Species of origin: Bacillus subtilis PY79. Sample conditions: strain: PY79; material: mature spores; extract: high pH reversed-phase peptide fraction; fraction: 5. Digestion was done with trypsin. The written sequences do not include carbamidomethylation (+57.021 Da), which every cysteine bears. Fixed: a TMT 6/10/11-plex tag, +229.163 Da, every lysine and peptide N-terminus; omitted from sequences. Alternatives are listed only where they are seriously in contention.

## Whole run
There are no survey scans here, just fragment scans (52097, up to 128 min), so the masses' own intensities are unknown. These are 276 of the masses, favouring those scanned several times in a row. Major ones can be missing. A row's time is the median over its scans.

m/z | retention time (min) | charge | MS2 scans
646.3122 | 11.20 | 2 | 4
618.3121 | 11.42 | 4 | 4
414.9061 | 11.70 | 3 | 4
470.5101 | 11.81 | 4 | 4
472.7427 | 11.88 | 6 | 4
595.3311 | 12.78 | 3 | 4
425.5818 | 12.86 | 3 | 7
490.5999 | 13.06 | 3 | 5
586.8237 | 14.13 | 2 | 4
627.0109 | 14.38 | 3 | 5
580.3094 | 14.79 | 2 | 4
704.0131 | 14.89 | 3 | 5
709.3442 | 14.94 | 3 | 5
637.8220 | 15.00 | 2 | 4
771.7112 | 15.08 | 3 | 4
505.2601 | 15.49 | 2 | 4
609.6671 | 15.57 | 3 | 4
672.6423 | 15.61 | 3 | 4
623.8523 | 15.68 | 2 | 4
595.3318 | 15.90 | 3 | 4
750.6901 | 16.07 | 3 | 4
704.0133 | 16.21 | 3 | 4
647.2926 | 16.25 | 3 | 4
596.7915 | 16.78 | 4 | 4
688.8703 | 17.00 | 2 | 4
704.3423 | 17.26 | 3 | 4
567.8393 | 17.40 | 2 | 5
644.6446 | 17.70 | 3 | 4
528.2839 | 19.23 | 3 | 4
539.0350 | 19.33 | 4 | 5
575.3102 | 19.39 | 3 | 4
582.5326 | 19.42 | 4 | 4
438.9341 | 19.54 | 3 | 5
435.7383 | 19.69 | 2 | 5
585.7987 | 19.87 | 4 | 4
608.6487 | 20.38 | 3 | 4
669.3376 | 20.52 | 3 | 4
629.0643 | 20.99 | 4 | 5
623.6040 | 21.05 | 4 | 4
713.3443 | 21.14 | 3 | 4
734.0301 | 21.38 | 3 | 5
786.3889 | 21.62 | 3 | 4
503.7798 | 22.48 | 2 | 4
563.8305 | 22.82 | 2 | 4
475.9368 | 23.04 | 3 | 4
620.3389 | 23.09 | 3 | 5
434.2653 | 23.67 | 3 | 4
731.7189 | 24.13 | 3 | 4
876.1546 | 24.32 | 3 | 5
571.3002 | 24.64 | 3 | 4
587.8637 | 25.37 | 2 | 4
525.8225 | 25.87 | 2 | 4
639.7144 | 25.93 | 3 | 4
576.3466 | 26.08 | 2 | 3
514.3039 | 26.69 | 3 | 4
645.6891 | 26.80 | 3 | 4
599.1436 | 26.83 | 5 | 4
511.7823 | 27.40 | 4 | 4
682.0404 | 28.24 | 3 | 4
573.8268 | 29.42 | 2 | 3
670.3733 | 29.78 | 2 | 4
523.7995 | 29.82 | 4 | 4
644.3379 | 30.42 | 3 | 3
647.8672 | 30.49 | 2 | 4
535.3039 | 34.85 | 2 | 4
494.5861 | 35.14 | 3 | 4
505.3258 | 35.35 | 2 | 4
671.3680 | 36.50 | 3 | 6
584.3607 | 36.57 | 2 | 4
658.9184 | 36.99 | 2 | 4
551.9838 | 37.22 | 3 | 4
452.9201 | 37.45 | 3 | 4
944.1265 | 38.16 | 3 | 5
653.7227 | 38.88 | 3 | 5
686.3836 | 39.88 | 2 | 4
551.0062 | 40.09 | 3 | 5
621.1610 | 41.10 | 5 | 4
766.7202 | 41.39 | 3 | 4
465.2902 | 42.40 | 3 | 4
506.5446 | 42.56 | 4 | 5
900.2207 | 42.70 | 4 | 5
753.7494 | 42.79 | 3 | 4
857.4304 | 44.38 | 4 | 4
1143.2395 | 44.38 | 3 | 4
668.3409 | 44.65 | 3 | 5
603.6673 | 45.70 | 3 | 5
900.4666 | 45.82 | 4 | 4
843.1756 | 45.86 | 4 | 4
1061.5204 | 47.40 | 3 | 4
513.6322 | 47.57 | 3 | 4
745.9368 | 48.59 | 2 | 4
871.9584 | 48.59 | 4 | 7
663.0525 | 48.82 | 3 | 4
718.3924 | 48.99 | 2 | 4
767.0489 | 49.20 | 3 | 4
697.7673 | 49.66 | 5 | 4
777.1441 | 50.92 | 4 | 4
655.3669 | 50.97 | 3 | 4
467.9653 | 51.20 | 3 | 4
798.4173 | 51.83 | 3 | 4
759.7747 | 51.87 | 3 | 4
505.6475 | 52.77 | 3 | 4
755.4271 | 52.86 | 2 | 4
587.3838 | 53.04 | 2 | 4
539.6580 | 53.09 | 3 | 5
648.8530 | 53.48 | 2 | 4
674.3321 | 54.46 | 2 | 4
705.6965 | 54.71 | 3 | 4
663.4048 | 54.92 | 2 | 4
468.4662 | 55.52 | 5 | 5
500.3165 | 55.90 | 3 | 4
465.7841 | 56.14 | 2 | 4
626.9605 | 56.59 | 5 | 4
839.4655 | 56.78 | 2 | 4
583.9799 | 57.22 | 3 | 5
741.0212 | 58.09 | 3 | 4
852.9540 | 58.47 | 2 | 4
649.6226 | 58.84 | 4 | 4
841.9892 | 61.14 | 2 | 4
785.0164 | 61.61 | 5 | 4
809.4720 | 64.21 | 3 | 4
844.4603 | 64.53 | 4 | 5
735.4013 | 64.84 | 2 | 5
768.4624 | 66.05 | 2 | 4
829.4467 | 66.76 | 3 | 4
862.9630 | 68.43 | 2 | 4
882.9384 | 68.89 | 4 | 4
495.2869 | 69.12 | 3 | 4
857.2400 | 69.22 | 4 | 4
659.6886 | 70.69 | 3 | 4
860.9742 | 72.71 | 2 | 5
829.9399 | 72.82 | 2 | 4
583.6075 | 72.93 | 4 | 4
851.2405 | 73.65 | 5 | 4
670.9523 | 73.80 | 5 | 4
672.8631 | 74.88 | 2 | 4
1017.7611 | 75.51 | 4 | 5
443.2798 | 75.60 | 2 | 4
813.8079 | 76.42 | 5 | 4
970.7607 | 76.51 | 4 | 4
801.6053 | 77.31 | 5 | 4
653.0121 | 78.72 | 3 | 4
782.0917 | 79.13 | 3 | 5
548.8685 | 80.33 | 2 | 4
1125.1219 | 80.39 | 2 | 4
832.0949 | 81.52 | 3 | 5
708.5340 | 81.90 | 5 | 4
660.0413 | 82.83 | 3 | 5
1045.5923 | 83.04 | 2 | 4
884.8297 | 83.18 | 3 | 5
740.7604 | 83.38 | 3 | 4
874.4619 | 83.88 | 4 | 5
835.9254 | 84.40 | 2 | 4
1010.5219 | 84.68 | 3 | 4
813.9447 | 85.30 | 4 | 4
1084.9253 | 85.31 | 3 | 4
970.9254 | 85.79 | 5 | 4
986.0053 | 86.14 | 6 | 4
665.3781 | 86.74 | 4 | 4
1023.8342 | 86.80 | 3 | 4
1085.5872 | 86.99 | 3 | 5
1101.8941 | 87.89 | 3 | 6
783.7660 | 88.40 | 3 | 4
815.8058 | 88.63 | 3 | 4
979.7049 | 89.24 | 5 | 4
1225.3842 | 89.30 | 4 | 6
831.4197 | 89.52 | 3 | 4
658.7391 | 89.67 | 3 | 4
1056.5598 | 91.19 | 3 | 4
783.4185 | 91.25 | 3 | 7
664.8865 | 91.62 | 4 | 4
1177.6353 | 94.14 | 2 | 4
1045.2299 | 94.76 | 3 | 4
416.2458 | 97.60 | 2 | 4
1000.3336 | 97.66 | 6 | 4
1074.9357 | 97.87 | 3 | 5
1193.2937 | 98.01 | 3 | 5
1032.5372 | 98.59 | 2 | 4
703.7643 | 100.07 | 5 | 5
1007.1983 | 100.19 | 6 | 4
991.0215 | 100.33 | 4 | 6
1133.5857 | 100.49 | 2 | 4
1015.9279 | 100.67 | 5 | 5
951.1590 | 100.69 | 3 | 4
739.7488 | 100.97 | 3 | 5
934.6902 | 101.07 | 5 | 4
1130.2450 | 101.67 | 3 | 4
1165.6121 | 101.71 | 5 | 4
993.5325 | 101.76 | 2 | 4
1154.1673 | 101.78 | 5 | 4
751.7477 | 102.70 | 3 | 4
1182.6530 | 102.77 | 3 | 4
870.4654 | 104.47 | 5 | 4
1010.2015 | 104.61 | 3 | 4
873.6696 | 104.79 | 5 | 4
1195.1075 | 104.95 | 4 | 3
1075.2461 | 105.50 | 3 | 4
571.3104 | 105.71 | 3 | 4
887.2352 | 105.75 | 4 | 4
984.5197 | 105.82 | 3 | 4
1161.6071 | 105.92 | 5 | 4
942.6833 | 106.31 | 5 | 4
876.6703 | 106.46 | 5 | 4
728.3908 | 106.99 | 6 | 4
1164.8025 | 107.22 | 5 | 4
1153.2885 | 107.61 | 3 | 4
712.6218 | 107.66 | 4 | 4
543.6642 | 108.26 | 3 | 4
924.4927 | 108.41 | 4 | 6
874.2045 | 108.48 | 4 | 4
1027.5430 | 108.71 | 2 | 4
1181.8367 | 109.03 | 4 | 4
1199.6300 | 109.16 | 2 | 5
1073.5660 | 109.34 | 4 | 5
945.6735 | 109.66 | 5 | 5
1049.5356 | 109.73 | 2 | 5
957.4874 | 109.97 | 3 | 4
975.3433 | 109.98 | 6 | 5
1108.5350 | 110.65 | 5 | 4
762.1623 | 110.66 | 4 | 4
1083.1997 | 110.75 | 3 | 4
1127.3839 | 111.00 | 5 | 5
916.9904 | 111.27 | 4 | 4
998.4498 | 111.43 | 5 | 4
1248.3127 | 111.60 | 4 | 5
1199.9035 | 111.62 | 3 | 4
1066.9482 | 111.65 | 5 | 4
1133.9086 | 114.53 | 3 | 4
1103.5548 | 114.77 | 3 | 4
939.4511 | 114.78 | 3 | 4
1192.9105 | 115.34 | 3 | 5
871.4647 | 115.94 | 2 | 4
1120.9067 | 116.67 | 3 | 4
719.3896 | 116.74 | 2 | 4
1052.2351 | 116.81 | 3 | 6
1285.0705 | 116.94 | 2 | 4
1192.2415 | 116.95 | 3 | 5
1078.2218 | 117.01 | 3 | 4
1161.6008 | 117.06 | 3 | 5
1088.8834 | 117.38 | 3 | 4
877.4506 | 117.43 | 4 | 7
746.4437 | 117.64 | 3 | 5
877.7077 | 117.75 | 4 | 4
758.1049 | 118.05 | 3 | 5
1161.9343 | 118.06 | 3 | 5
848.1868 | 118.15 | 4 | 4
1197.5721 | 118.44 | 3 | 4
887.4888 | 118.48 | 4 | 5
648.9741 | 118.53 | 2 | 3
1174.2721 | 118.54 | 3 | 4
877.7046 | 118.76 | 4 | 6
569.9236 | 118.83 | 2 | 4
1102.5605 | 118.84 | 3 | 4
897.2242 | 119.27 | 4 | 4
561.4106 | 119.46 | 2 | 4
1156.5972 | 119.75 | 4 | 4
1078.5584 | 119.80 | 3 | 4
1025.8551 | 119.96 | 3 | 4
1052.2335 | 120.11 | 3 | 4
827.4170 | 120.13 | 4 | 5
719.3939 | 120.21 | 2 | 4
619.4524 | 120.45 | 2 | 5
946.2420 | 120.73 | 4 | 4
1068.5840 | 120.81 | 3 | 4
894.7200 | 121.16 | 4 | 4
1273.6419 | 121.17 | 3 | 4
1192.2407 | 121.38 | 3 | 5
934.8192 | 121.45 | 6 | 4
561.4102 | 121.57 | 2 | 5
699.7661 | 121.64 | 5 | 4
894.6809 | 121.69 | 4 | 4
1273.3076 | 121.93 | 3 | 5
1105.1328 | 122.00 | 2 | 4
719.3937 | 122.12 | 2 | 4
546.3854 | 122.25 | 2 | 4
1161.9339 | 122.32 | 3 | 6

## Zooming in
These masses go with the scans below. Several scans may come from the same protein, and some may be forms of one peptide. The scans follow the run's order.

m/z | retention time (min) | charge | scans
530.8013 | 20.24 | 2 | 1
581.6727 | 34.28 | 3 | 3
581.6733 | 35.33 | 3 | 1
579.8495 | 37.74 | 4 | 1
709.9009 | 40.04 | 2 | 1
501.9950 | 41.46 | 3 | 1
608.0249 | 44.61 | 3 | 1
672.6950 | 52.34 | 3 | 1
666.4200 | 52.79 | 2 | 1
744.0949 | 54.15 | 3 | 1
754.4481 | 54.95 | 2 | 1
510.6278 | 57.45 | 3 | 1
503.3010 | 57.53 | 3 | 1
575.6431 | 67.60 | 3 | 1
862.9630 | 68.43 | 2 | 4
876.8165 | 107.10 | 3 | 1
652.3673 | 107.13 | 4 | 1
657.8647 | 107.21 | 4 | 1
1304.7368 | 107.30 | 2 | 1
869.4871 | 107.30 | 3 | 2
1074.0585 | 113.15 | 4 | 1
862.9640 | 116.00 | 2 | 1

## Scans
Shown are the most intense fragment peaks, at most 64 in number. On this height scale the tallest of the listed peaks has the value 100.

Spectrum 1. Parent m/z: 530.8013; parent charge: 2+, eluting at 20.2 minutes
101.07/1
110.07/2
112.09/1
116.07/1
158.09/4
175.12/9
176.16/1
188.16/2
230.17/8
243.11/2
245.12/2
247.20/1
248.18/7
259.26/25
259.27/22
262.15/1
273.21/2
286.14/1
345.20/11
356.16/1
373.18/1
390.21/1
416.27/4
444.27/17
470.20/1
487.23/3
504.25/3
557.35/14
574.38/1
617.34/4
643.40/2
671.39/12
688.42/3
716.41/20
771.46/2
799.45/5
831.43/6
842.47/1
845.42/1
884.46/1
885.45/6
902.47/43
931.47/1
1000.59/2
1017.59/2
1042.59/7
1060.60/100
Explained peaks: {"175.12": "y1", "262.15": "y2", "390.21": "y3", "504.25": "y4", "617.34": "y5", "716.41": "y6", "345.20": "b1", "444.27": "b2", "557.35": "b3", "671.39": "b4", "799.45": "b5", "158.09": "y1-NH3", "245.12": "y2-NH3", "373.18": "y3-NH3", "487.23": "y4-NH3", "416.27": "a2", "643.40": "a4", "771.46": "a5", "1060.60": "prec", "101.07": "imm. Q", "112.09": "imm. R-NH3", "230.17": "whole tag"}
Peptide matches: {"DVINQSR": "secure"}

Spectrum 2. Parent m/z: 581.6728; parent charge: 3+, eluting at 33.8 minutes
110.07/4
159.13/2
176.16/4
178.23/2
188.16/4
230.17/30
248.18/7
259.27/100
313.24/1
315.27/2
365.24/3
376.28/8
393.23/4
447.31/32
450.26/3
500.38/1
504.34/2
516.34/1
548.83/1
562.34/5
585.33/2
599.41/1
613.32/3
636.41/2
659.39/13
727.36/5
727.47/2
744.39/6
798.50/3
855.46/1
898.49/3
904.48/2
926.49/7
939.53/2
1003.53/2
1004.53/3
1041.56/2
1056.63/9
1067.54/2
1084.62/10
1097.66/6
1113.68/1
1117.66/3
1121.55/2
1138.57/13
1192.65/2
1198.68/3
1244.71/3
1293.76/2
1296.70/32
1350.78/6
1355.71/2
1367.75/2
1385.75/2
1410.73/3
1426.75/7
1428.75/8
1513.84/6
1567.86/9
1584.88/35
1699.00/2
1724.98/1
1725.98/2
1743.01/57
Explained peaks: {"376.28": "y1", "447.31": "y2", "562.34": "y3", "659.39": "y4", "1293.76": "y7", "1350.78": "y8", "393.23": "b1", "450.26": "b2", "613.32": "b3", "727.36": "b4", "1084.62": "b5", "1296.70": "b7", "365.24": "a1", "585.33": "a3", "1056.63": "a5", "1743.01": "prec", "230.17": "whole tag"}
Peptide matches: {"YGYNKPN(deam)AK": "secure"}

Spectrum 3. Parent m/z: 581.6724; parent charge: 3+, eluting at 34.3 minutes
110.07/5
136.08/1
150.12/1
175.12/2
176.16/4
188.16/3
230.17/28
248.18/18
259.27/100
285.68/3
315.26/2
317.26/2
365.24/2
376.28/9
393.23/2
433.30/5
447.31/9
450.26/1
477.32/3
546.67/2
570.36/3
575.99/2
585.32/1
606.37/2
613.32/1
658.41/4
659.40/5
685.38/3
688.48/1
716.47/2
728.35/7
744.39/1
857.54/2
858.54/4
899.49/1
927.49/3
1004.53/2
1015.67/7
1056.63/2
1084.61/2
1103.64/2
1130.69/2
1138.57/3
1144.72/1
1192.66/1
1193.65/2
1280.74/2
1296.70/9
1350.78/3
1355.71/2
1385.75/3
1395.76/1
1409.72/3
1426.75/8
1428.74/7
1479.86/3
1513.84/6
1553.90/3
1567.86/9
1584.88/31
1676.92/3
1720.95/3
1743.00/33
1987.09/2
The same precursor as scan 2. A modification may sit on another residue here, which would move the fragments between the two sites. Shared peaks include that scan's b1, b2, b3, b7, y1, y2 and y8.
Explained peaks: {"376.28": "y1", "447.31": "y2", "658.41": "y4", "1015.67": "y5", "1130.69": "y6", "1350.78": "y8", "393.23": "b1", "450.26": "b2", "613.32": "b3", "728.35": "b4", "1296.70": "b7", "365.24": "a1", "585.32": "a3", "575.99": "prec-NH3+++", "1743.00": "prec", "136.08": "imm. Y", "230.17": "whole tag"}
Peptide matches: {"YGYN(deam)KPNAK": "secure"}

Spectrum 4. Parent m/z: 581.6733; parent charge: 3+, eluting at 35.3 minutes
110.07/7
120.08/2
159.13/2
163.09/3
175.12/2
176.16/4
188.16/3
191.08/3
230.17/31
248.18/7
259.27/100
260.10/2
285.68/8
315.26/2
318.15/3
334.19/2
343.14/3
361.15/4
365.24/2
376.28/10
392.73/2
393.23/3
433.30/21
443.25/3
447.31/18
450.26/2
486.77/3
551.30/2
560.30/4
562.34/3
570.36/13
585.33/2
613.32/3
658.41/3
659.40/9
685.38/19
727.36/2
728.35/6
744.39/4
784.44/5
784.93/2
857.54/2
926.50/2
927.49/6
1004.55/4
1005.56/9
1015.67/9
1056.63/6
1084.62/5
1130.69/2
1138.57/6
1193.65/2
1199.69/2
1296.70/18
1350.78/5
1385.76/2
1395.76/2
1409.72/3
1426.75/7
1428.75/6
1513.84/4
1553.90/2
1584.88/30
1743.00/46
The same precursor as scan 2, but 2 min later. Shared peaks include that scan's b4, b5, b7, y1, y2, y3, y4 and y8.
Explained peaks: {"376.28": "y1", "447.31": "y2", "562.34": "y3", "659.40": "y4", "1130.69": "y6", "1350.78": "y8", "393.23": "b1", "450.26": "b2", "613.32": "b3", "727.36": "b4", "1084.62": "b5", "1296.70": "b7", "365.24": "a1", "585.33": "a3", "1056.63": "a5", "1743.00": "prec", "230.17": "whole tag"}
Peptide matches: {"YGYNKPN(deam)AK": "secure"}

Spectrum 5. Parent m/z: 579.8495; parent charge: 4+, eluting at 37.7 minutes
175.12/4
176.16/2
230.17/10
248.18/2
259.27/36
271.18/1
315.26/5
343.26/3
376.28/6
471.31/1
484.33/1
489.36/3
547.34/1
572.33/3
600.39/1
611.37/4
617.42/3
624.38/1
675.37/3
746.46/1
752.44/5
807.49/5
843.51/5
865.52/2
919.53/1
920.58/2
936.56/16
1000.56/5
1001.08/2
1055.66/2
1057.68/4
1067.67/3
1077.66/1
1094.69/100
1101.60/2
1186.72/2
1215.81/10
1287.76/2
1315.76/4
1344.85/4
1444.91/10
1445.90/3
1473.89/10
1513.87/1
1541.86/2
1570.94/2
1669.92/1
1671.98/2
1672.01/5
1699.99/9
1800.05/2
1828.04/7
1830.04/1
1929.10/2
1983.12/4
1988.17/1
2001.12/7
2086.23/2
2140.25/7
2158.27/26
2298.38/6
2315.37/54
Explained peaks: {"376.28": "y1", "489.36": "y2", "617.42": "y3", "746.46": "y4", "843.51": "y5", "1101.60": "y7", "1988.17": "y11", "1215.81": "b5", "1344.85": "b6", "1473.89": "b7", "1570.94": "b8", "1699.99": "b9", "1828.04": "b10", "600.39": "y3-NH3", "1445.90": "a7", "1800.05": "a10", "230.17": "whole tag"}
Peptide matches: {"VGKKDEEPEQIK": "probable"}

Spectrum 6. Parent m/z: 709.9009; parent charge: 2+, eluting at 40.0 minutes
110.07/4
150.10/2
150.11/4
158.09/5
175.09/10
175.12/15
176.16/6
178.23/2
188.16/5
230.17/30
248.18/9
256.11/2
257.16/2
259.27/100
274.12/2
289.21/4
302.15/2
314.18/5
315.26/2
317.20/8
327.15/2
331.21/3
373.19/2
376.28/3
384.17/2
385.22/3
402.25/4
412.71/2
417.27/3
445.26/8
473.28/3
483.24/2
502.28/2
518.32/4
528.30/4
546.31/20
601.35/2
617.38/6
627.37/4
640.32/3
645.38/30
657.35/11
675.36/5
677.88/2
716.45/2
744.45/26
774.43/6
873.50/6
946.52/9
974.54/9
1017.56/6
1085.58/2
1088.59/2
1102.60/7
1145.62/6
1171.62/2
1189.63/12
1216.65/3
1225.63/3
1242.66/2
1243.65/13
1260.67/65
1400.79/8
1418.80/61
Explained peaks: {"175.12": "y1", "331.21": "y3", "402.25": "y4", "473.28": "y5", "675.36": "y6", "774.43": "y7", "873.50": "y8", "974.54": "y9", "1102.60": "y10", "317.20": "b1", "445.26": "b2", "546.31": "b3", "645.38": "b4", "744.45": "b5", "946.52": "b6", "1017.56": "b7", "1088.59": "b8", "1145.62": "b9", "158.09": "y1-NH3", "257.16": "y2-NH3", "314.18": "y3-NH3", "385.22": "y4-NH3", "1085.58": "y10-NH3", "528.30": "b3-H2O", "627.37": "b4-H2O", "289.21": "a1", "417.27": "a2", "518.32": "a3", "617.38": "a4", "716.45": "a5", "1418.80": "prec", "373.19": "int. VW(ox)A", "230.17": "whole tag"}
Peptide matches: {"SQTVVW(ox)AAGVR": "probable"}

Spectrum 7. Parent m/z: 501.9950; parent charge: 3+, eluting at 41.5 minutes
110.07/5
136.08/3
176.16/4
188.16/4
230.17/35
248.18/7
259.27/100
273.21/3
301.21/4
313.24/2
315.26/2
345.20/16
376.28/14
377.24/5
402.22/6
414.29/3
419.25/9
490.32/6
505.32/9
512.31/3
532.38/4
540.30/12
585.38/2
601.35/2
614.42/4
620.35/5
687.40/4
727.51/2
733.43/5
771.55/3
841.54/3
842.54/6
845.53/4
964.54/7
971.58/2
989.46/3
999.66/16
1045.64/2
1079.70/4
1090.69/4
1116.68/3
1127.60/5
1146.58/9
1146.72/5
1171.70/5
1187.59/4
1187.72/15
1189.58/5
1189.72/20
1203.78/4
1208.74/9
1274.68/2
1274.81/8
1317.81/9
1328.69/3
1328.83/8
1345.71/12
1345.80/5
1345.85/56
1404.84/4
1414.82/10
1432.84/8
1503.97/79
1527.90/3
Explained peaks: {"376.28": "y1", "505.32": "y2", "620.35": "y3", "733.43": "y4", "1090.69": "y5", "1203.78": "y6", "301.21": "b1", "414.29": "b2", "771.55": "b3", "999.66": "b5", "273.21": "a1", "1503.97": "prec", "230.17": "whole tag"}
Peptide matches: {"AIKIDEK": "probable"}

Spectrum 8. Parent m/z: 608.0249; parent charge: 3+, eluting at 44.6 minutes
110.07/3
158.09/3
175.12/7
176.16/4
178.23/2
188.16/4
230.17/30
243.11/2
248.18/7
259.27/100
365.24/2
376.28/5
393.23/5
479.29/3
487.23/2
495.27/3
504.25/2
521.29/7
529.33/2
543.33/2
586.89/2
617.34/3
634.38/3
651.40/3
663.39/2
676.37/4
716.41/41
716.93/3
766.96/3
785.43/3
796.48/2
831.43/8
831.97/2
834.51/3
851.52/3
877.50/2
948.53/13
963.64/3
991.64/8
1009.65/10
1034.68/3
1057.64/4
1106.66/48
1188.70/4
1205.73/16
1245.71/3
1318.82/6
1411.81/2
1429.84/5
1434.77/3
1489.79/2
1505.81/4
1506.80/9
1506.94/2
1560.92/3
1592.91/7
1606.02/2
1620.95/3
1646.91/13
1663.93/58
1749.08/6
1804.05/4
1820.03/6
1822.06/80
Against scan 1, the neutral mass is about 761.46 Da heavier. The peaks in common include that scan's y1, y4, y5 and y6. Moved by the same mass: scan 1's b1 to 1106.66 (b5 here), b2 to 1205.73 (b6 here), b3 to 1318.82 (b7 here), b5 to 1560.92 (b9 here).
Explained peaks: {"175.12": "y1", "504.25": "y4", "617.34": "y5", "716.41": "y6", "831.43": "y7", "1188.70": "y8", "651.40": "y9++", "1429.84": "y10", "393.23": "b1", "521.29": "b2", "634.38": "b3", "991.64": "b4", "1106.66": "b5", "1205.73": "b6", "1318.82": "b7", "716.93": "b8++", "1560.92": "b9", "158.09": "y1-NH3", "487.23": "y4-NH3", "365.24": "a1", "963.64": "a4", "1822.06": "prec", "230.17": "whole tag"}
Peptide matches: {"YQIKDVINQSR": "secure"}

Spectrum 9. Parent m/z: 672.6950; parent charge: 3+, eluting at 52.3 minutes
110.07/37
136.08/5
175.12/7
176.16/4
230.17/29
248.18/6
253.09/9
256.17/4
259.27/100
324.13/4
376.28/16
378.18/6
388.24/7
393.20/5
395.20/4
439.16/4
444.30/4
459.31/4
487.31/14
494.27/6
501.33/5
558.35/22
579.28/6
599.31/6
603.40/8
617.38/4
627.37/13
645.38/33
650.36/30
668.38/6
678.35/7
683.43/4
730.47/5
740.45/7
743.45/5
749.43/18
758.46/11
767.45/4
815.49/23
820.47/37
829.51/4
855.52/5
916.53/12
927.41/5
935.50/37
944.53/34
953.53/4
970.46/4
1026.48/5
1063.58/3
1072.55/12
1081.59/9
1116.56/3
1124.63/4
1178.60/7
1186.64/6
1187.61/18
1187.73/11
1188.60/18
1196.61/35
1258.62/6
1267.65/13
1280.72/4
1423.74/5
Explained peaks: {"175.12": "y1", "395.20": "y3", "494.27": "y4", "650.36": "y6", "749.43": "y7", "820.47": "y8", "935.50": "y9", "1072.55": "y10", "1258.62": "y12", "388.24": "b2", "487.31": "b3", "558.35": "b4", "645.38": "b5", "758.46": "b6", "815.49": "b7", "944.53": "b8", "1081.59": "b9", "1196.61": "b10", "1267.65": "b11", "1423.74": "b13", "378.18": "y3-NH3", "627.37": "b5-H2O", "740.45": "b6-H2O", "1063.58": "b9-H2O", "1178.60": "b10-H2O", "459.31": "a3", "617.38": "a5", "730.47": "a6", "916.53": "a8", "253.09": "int. HN(deam)", "256.17": "int. VGV", "324.13": "int. GEH", "439.16": "int. GEHN(deam)", "110.07": "imm. H", "136.08": "imm. Y", "230.17": "whole tag"}
Peptide matches: {"GTVASLGEHN(deam)AVGVVYGR": "secure"}

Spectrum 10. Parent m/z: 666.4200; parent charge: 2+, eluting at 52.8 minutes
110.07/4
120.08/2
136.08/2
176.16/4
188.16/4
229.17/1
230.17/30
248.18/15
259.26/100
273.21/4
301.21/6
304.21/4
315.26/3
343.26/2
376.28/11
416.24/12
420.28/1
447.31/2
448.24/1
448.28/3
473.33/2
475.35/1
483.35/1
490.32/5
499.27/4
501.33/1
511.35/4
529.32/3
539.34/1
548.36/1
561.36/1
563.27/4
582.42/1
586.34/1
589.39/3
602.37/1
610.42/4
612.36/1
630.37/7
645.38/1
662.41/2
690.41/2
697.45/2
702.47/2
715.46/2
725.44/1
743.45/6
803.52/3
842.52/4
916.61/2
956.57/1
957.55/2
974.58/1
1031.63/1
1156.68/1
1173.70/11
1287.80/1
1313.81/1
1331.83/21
Explained peaks: {"376.28": "y1", "490.32": "y2", "589.39": "y3", "702.47": "y4", "803.52": "y5", "916.61": "y6", "1031.63": "y7", "301.21": "b1", "416.24": "b2", "529.32": "b3", "630.37": "b4", "743.45": "b5", "842.52": "b6", "956.57": "b7", "612.36": "b4-H2O", "725.44": "b5-H2O", "273.21": "a1", "501.33": "a3", "602.37": "a4", "715.46": "a5", "1331.83": "prec", "230.17": "whole tag"}
Peptide matches: {"ADITLVNK": "secure"}

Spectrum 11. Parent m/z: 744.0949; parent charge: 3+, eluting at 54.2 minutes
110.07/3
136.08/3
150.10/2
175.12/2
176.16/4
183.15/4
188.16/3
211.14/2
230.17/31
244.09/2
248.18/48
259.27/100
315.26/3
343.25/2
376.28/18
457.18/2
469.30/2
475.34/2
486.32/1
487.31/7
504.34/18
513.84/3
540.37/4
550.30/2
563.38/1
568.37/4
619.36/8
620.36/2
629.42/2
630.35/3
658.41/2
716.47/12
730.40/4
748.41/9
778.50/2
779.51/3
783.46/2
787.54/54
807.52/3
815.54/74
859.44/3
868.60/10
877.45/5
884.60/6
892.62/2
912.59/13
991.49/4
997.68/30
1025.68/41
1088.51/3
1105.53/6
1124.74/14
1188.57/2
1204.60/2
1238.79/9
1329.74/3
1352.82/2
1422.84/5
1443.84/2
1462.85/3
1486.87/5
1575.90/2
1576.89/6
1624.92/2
Explained peaks: no assignments
Peptide matches: no peptide assigned

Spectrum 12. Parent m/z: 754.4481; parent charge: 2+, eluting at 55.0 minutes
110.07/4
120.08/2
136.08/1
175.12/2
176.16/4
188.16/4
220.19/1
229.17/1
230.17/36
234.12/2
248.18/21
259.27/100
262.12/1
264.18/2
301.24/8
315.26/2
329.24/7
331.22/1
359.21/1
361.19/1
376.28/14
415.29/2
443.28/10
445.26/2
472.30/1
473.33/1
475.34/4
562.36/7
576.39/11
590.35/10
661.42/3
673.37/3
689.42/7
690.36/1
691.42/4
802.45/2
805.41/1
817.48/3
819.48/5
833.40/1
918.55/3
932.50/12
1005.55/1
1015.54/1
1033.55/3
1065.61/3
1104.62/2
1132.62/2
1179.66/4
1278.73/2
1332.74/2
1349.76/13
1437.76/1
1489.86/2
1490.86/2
Explained peaks: {"376.28": "y1", "475.34": "y2", "576.39": "y3", "691.42": "y4", "819.48": "y5", "918.55": "y6", "1065.61": "y7", "1179.66": "y8", "329.24": "b1", "443.28": "b2", "590.35": "b3", "689.42": "b4", "817.48": "b5", "932.50": "b6", "1033.55": "b7", "1132.62": "b8", "802.45": "y5-NH3", "1015.54": "b7-H2O", "301.24": "a1", "415.29": "a2", "562.36": "a3", "661.42": "a4", "1005.55": "a7", "361.19": "int. NFV", "120.08": "imm. F", "230.17": "whole tag"}
Peptide matches: {"VNFVQDTVK": "secure"}

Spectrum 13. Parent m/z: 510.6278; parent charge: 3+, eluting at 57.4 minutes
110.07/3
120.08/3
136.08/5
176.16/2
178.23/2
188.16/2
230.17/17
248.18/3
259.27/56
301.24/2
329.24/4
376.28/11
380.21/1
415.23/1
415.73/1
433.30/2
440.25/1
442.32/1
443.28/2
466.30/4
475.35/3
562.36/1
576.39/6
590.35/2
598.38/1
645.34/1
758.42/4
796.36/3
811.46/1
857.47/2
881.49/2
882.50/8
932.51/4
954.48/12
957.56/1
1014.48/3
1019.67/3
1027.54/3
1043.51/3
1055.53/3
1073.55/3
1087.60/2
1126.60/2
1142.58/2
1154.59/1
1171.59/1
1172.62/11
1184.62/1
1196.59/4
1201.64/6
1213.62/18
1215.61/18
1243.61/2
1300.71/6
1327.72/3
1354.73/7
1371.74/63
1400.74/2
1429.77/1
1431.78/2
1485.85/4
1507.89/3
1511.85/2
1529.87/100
Explained peaks: {"376.28": "y1", "475.35": "y2", "576.39": "y3", "1087.60": "y7", "1201.64": "y8", "329.24": "b1", "443.28": "b2", "590.35": "b3", "954.48": "b6", "1055.53": "b7", "1184.62": "y8-NH3", "301.24": "a1", "562.36": "a3", "1027.54": "a7", "1529.87": "prec", "120.08": "imm. F", "230.17": "whole tag"}
Peptide matches: {"VNFVQDTVK, carrying a sodium ion in place of a proton (+21.982 Da) at an undetermined site": "uncertain"}

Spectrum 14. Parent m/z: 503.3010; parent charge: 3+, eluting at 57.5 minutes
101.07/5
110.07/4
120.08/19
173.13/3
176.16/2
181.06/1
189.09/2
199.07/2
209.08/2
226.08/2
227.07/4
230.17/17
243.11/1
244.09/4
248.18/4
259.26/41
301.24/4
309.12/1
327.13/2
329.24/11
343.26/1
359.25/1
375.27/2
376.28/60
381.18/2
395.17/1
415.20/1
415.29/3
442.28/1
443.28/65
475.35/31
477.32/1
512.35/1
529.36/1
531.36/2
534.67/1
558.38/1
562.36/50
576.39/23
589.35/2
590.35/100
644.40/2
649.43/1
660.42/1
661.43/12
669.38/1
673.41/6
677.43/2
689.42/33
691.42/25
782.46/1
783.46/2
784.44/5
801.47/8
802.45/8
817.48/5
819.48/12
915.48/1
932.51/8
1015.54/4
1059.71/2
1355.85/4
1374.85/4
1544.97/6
Same neutral mass as scan 12, at another charge, but 3 min later. The peaks in common include scan 12's b4, b5, b6, y1, y2, y3, y4 and y5.
Explained peaks: {"376.28": "y1", "475.35": "y2", "576.39": "y3", "691.42": "y4", "819.48": "y5", "329.24": "b1", "443.28": "b2", "590.35": "b3", "689.42": "b4", "817.48": "b5", "932.51": "b6", "359.25": "y1-NH3", "558.38": "y3-H2O", "673.41": "y4-H2O", "801.47": "y5-H2O", "802.45": "y5-NH3", "915.48": "b6-NH3", "1015.54": "b7-H2O", "301.24": "a1", "415.29": "a2", "562.36": "a3", "661.43": "a4", "244.09": "int. QD", "101.07": "imm. Q", "120.08": "imm. F", "230.17": "whole tag"}
Peptide matches: {"VNFVQDTVK": "secure"}

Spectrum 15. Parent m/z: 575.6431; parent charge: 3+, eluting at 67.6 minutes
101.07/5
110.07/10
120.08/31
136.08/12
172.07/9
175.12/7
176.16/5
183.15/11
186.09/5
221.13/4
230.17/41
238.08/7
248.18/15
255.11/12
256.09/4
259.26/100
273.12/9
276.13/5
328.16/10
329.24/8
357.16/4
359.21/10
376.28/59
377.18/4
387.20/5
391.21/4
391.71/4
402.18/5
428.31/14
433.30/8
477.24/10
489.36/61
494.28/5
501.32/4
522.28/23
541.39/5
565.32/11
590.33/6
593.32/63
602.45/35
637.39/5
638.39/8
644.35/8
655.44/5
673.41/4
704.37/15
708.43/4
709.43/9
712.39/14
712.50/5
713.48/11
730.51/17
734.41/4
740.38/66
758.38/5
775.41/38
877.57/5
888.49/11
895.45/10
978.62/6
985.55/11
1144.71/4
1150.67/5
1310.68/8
Explained peaks: {"175.12": "y1", "477.24": "y4", "590.33": "y5", "704.37": "y6", "775.41": "y7", "888.49": "y8", "985.55": "y9", "359.21": "b1", "522.28": "b2", "593.32": "b3", "740.38": "b4", "758.38": "y7-NH3", "494.28": "a2", "565.32": "a3", "712.39": "a4", "120.08": "imm. F", "136.08": "imm. Y", "230.17": "whole tag"}
Peptide matches: {"EYAFPIANINTSR": "secure"}

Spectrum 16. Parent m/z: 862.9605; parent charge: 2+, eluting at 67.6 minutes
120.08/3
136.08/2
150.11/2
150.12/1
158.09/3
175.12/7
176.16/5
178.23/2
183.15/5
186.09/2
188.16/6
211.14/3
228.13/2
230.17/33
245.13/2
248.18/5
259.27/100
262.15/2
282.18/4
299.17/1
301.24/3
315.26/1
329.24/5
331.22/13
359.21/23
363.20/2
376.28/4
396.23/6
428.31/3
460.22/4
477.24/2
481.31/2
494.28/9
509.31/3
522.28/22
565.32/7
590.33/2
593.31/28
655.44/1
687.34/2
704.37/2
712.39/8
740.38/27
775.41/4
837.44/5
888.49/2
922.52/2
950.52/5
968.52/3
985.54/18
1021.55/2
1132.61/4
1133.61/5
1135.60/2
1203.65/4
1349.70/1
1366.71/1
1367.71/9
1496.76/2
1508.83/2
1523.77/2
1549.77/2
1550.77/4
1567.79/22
Same neutral mass as scan 15, at another charge and at about the same time. The peaks in common include scan 15's b4, y1, y4, y5, y6, y7, y8 and y9.
Explained peaks: {"175.12": "y1", "262.15": "y2", "363.20": "y3", "477.24": "y4", "590.33": "y5", "704.37": "y6", "775.41": "y7", "888.49": "y8", "985.54": "y9", "1132.61": "y10", "1203.65": "y11", "1366.71": "y12", "359.21": "b1", "522.28": "b2", "593.31": "b3", "740.38": "b4", "837.44": "b5", "950.52": "b6", "1021.55": "b7", "1135.60": "b8", "158.09": "y1-NH3", "245.13": "y2-NH3", "460.22": "y4-NH3", "687.34": "y6-NH3", "968.52": "y9-NH3", "1349.70": "y12-NH3", "331.22": "a1", "494.28": "a2", "565.32": "a3", "712.39": "a4", "922.52": "a6", "183.15": "int. PI-CO", "186.09": "int. AN", "211.14": "int. PI", "228.13": "int. NI", "282.18": "int. PIA", "299.17": "int. IAN", "396.23": "int. PIAN", "509.31": "int. PIANI", "120.08": "imm. F", "136.08": "imm. Y", "230.17": "whole tag", "1133.61": "y10 iso1"}
Peptide matches: {"EYAFPIANINTSR": "secure"}

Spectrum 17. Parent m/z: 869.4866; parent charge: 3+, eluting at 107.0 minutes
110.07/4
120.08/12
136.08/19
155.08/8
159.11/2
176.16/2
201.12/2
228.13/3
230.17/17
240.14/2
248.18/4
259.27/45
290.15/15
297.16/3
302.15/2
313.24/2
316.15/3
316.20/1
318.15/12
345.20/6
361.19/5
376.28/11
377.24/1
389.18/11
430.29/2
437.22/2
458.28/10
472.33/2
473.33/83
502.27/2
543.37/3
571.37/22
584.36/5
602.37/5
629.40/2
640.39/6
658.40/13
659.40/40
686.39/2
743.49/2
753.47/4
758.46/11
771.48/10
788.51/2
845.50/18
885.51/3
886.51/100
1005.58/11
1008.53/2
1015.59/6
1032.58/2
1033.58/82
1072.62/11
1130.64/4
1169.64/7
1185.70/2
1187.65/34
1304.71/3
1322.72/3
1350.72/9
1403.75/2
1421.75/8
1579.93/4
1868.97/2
Explained peaks: {"376.28": "y1", "473.33": "y2", "602.37": "y3", "659.40": "y4", "758.46": "y5", "845.50": "y6", "1072.62": "y9", "1185.70": "y10", "345.20": "b1", "458.28": "b2", "571.37": "b3", "658.40": "b4", "771.48": "b5", "886.51": "b6", "1033.58": "b7", "1130.64": "b8", "1187.65": "b9", "1350.72": "b10", "1421.75": "b11", "584.36": "y3-H2O", "640.39": "b4-H2O", "753.47": "b5-H2O", "1169.64": "b9-H2O", "1403.75": "b11-H2O", "430.29": "a2", "543.37": "a3", "743.49": "a5", "1005.58": "a7", "1322.72": "a10", "155.08": "int. PG", "201.12": "int. IS", "228.13": "int. IGG", "302.15": "int. FPG", "316.15": "int. SLD", "318.15": "int. PGY", "389.18": "int. PGYA", "502.27": "int. PGYAI", "120.08": "imm. F", "136.08": "imm. Y", "230.17": "whole tag"}
Peptide matches: {"DLISLDFPGYAIGGLSVGEPK": "secure"}

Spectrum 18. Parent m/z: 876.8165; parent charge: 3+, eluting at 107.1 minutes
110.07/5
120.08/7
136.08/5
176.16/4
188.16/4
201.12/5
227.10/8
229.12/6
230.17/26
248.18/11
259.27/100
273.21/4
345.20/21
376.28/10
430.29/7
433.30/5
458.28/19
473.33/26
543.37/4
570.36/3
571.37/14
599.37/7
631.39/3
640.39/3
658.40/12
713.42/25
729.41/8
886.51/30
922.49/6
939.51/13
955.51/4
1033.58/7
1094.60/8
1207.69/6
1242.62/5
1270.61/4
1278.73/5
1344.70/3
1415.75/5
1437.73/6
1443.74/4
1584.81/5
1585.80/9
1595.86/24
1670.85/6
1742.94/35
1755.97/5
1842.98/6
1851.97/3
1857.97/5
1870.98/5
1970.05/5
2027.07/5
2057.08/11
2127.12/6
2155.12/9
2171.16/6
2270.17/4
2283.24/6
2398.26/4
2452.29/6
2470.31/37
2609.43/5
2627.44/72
Explained peaks: no assignments
Peptide matches: no confident match

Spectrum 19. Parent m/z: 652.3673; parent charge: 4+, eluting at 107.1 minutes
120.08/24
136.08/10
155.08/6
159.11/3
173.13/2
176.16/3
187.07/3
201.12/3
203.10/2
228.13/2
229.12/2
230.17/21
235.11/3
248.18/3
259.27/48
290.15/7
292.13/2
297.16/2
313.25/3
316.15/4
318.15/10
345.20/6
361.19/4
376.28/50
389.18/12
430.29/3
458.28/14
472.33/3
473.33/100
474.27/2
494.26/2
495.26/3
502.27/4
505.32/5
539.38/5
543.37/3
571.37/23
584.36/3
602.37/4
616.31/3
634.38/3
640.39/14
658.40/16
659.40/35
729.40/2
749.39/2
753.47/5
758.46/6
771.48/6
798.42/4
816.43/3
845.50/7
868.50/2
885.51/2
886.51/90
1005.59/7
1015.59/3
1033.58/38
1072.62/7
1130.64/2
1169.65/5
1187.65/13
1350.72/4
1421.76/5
The same neutral mass as scan 17, at another charge and at about the same time. Recurring here: that scan's b11, y1, y2, y3, y4, y5, y6 and y9.
Explained peaks: {"376.28": "y1", "473.33": "y2", "602.37": "y3", "659.40": "y4", "758.46": "y5", "845.50": "y6", "1072.62": "y9", "345.20": "b1", "458.28": "b2", "571.37": "b3", "658.40": "b4", "771.48": "b5", "886.51": "b6", "1033.58": "b7", "1130.64": "b8", "1187.65": "b9", "1350.72": "b10", "1421.76": "b11", "584.36": "y3-H2O", "640.39": "b4-H2O", "753.47": "b5-H2O", "868.50": "b6-H2O", "1169.65": "b9-H2O", "430.29": "a2", "543.37": "a3", "1005.59": "a7", "155.08": "int. PG", "173.13": "int. IS-CO", "187.07": "int. GE", "201.12": "int. IS", "228.13": "int. IGG", "229.12": "int. LD", "235.11": "int. YA", "292.13": "int. GYA", "316.15": "int. SLD", "318.15": "int. PGY", "389.18": "int. PGYA", "502.27": "int. PGYAI", "120.08": "imm. F", "136.08": "imm. Y", "230.17": "whole tag"}
Peptide matches: {"DLISLDFPGYAIGGLSVGEPK": "secure"}

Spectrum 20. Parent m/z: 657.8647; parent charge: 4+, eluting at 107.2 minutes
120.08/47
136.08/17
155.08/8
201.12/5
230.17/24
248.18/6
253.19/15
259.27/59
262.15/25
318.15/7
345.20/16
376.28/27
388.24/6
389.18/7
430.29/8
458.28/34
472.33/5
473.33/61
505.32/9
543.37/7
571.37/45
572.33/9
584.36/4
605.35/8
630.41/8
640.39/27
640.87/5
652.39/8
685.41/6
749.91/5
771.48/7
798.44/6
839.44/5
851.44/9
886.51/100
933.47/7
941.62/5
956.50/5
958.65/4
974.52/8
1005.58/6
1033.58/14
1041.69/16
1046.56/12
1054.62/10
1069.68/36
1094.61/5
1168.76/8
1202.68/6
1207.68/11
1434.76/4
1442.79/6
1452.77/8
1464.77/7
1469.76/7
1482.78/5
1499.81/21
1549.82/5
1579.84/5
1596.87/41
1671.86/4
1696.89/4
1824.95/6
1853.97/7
Against scan 19, the neutral mass is about 21.99 Da heavier. Shared peaks include scan 19's b1, b2, b3, b5, b6, b7, y1 and y2. Moved by the same mass: that scan's y9 to 1094.61.
Explained peaks: {"376.28": "y1", "473.33": "y2", "1094.61": "y9", "1207.68": "y10", "749.91": "y13++", "798.44": "y14++", "345.20": "b1", "458.28": "b2", "571.37": "b3", "771.48": "b5", "886.51": "b6", "1033.58": "b7", "640.39": "b4-H2O", "430.29": "a2", "543.37": "a3", "1005.58": "a7", "155.08": "int. PG", "201.12": "int. IS", "318.15": "int. PGY", "389.18": "int. PGYA", "120.08": "imm. F", "136.08": "imm. Y", "230.17": "whole tag"}
Peptide matches: {"DLISLDFPGYAIGGLSVGEPK and a sodium ion in place of a proton (+21.982 Da), position not fixed by the fragments": "probable"}

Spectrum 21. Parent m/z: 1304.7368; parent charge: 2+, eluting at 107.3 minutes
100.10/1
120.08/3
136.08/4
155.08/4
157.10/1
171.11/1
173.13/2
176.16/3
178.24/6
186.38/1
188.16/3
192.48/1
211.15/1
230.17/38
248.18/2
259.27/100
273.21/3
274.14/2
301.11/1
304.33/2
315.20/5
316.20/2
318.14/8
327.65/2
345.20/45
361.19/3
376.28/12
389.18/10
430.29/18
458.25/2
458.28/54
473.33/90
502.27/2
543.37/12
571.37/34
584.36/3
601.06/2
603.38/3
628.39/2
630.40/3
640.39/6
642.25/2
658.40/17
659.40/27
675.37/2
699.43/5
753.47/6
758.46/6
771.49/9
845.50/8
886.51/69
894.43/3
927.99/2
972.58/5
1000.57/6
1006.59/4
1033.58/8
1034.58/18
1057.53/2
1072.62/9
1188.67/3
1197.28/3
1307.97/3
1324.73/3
Explained peaks: {"376.28": "y1", "473.33": "y2", "659.40": "y4", "758.46": "y5", "845.50": "y6", "1072.62": "y9", "345.20": "b1", "458.28": "b2", "571.37": "b3", "658.40": "b4", "771.49": "b5", "886.51": "b6", "1033.58": "b7", "584.36": "y3-H2O", "640.39": "b4-H2O", "753.47": "b5-H2O", "430.29": "a2", "543.37": "a3", "630.40": "a4", "155.08": "int. PG", "157.10": "int. VG", "171.11": "int. IG", "318.14": "int. PGY", "389.18": "int. PGYA", "502.27": "int. PGYAI", "120.08": "imm. F", "136.08": "imm. Y", "230.17": "whole tag", "1034.58": "b7 iso1"}
Peptide matches: {"DLISLDFPGYAIGGLSVGEPK selected as M+2": "secure"}

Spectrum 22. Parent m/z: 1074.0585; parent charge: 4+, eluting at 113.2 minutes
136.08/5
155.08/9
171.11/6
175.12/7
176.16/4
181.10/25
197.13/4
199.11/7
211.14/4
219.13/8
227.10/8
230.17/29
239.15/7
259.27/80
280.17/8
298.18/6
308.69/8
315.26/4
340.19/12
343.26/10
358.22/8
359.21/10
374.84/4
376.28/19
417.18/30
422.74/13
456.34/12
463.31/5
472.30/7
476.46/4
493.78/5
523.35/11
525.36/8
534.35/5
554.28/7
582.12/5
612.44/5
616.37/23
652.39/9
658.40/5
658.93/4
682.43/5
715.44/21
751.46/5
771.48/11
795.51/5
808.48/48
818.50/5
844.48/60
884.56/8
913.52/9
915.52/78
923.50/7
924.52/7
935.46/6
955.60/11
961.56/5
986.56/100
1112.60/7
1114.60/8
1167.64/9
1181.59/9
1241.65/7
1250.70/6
Explained peaks: {"376.28": "y1", "523.35": "y2", "652.39": "y3", "751.46": "y4", "808.48": "y5", "923.50": "y6", "1181.59": "y8", "343.26": "b1", "456.34": "b2", "616.37": "b3", "715.44": "b4", "844.48": "b5", "915.52": "b6", "986.56": "b7", "315.26": "a1", "155.08": "int. PG", "171.11": "int. AV", "181.10": "int. PT-H2O", "199.11": "int. PT", "211.14": "int. LP", "227.10": "int. PE", "280.17": "int. PTV-H2O", "298.18": "int. PTV", "340.19": "int. PEL", "417.18": "int. PGFD", "554.28": "int. PELVD", "136.08": "imm. Y", "230.17": "whole tag"}
Peptide matches: {"IICVEAAPTVLPGFDPELVDYAVHYLEEN(deam)GVEFK": "probable"}

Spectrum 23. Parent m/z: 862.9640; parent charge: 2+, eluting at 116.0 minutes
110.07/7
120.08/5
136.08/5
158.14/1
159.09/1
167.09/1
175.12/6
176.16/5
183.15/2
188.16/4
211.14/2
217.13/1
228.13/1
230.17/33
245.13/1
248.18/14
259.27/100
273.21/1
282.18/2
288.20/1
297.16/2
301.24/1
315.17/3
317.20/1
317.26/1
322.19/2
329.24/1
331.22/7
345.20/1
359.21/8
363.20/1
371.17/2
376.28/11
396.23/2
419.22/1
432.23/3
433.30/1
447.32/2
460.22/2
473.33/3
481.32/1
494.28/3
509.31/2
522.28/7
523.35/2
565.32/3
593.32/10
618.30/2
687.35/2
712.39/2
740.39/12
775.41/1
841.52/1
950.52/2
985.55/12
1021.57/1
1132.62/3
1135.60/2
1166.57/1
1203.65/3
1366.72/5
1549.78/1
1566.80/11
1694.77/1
The same neutral mass as scan 15, at another charge, but 48 min later. The peaks in common include that scan's b1, b2, b3, b4, y1, y7 and y9.
Explained peaks: {"175.12": "y1", "363.20": "y3", "775.41": "y7", "985.55": "y9", "1132.62": "y10", "1203.65": "y11", "1366.72": "y12", "359.21": "b1", "522.28": "b2", "593.32": "b3", "740.39": "b4", "950.52": "b6", "1021.57": "b7", "1135.60": "b8", "245.13": "y2-NH3", "460.22": "y4-NH3", "687.35": "y6-NH3", "331.22": "a1", "494.28": "a2", "565.32": "a3", "712.39": "a4", "282.18": "int. PIA", "396.23": "int. PIAN", "509.31": "int. PIANI", "120.08": "imm. F", "136.08": "imm. Y", "230.17": "whole tag"}
Peptide matches: {"EYAFPIANINTSR": "secure"}

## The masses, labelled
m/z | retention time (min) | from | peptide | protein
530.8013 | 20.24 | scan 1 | DVINQSR | yumB
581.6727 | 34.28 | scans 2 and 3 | YGYNKPN(deam)AK | tgt
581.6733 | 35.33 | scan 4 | YGYNKPN(deam)AK | tgt
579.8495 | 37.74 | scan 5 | VGKKDEEPEQIK | yumB
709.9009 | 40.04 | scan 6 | SQTVVW(ox)AAGVR | yumB
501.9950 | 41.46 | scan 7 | AIKIDEK | yumB
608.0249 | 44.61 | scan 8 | YQIKDVINQSR | yumB
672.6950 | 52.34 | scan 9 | GTVASLGEHN(deam)AVGVVYGR | yumB
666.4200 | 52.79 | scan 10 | ADITLVNK | yumB
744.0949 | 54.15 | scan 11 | unlabelled | -
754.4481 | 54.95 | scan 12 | VNFVQDTVK | yumB
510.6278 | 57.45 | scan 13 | VNFVQDTVK plus a sodium ion in place of a proton (+21.982 Da), site not determined (only a guess) | yumB, if the peptide is right
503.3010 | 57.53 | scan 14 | VNFVQDTVK | yumB
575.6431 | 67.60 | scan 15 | EYAFPIANINTSR | yumB
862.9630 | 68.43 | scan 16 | EYAFPIANINTSR | yumB
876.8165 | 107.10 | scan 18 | unlabelled | -
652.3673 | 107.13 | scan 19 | DLISLDFPGYAIGGLSVGEPK | tgt
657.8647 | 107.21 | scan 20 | DLISLDFPGYAIGGLSVGEPK with a sodium ion in place of a proton (+21.982 Da); the site is not settled | tgt
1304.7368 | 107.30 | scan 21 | DLISLDFPGYAIGGLSVGEPK selected as M+2 | tgt
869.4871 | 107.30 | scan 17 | DLISLDFPGYAIGGLSVGEPK | tgt
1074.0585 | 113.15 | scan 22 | IICVEAAPTVLPGFDPELVDYAVHYLEEN(deam)GVEFK | yumB
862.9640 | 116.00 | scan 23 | EYAFPIANINTSR | yumB

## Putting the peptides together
- Scans 1, 5, 6, 7, 8, 9, 10, 12, 14, 15, 16, 22 and 23: 10 peptides of NADH dehydrogenase-like protein YumB (yumB, O05267). These scans cover residues 33-40, 65-91, 123-135, 197-230, 245-267 and 352-369 of its 406 residues. Scan 13 may belong here too.
- Scans 2, 3, 4, 17, 19, 20 and 21: 2 peptides of Queuine tRNA-ribosyltransferase (tgt, O32053). These scans cover residues 207-227 and 371-379 of its 381 residues.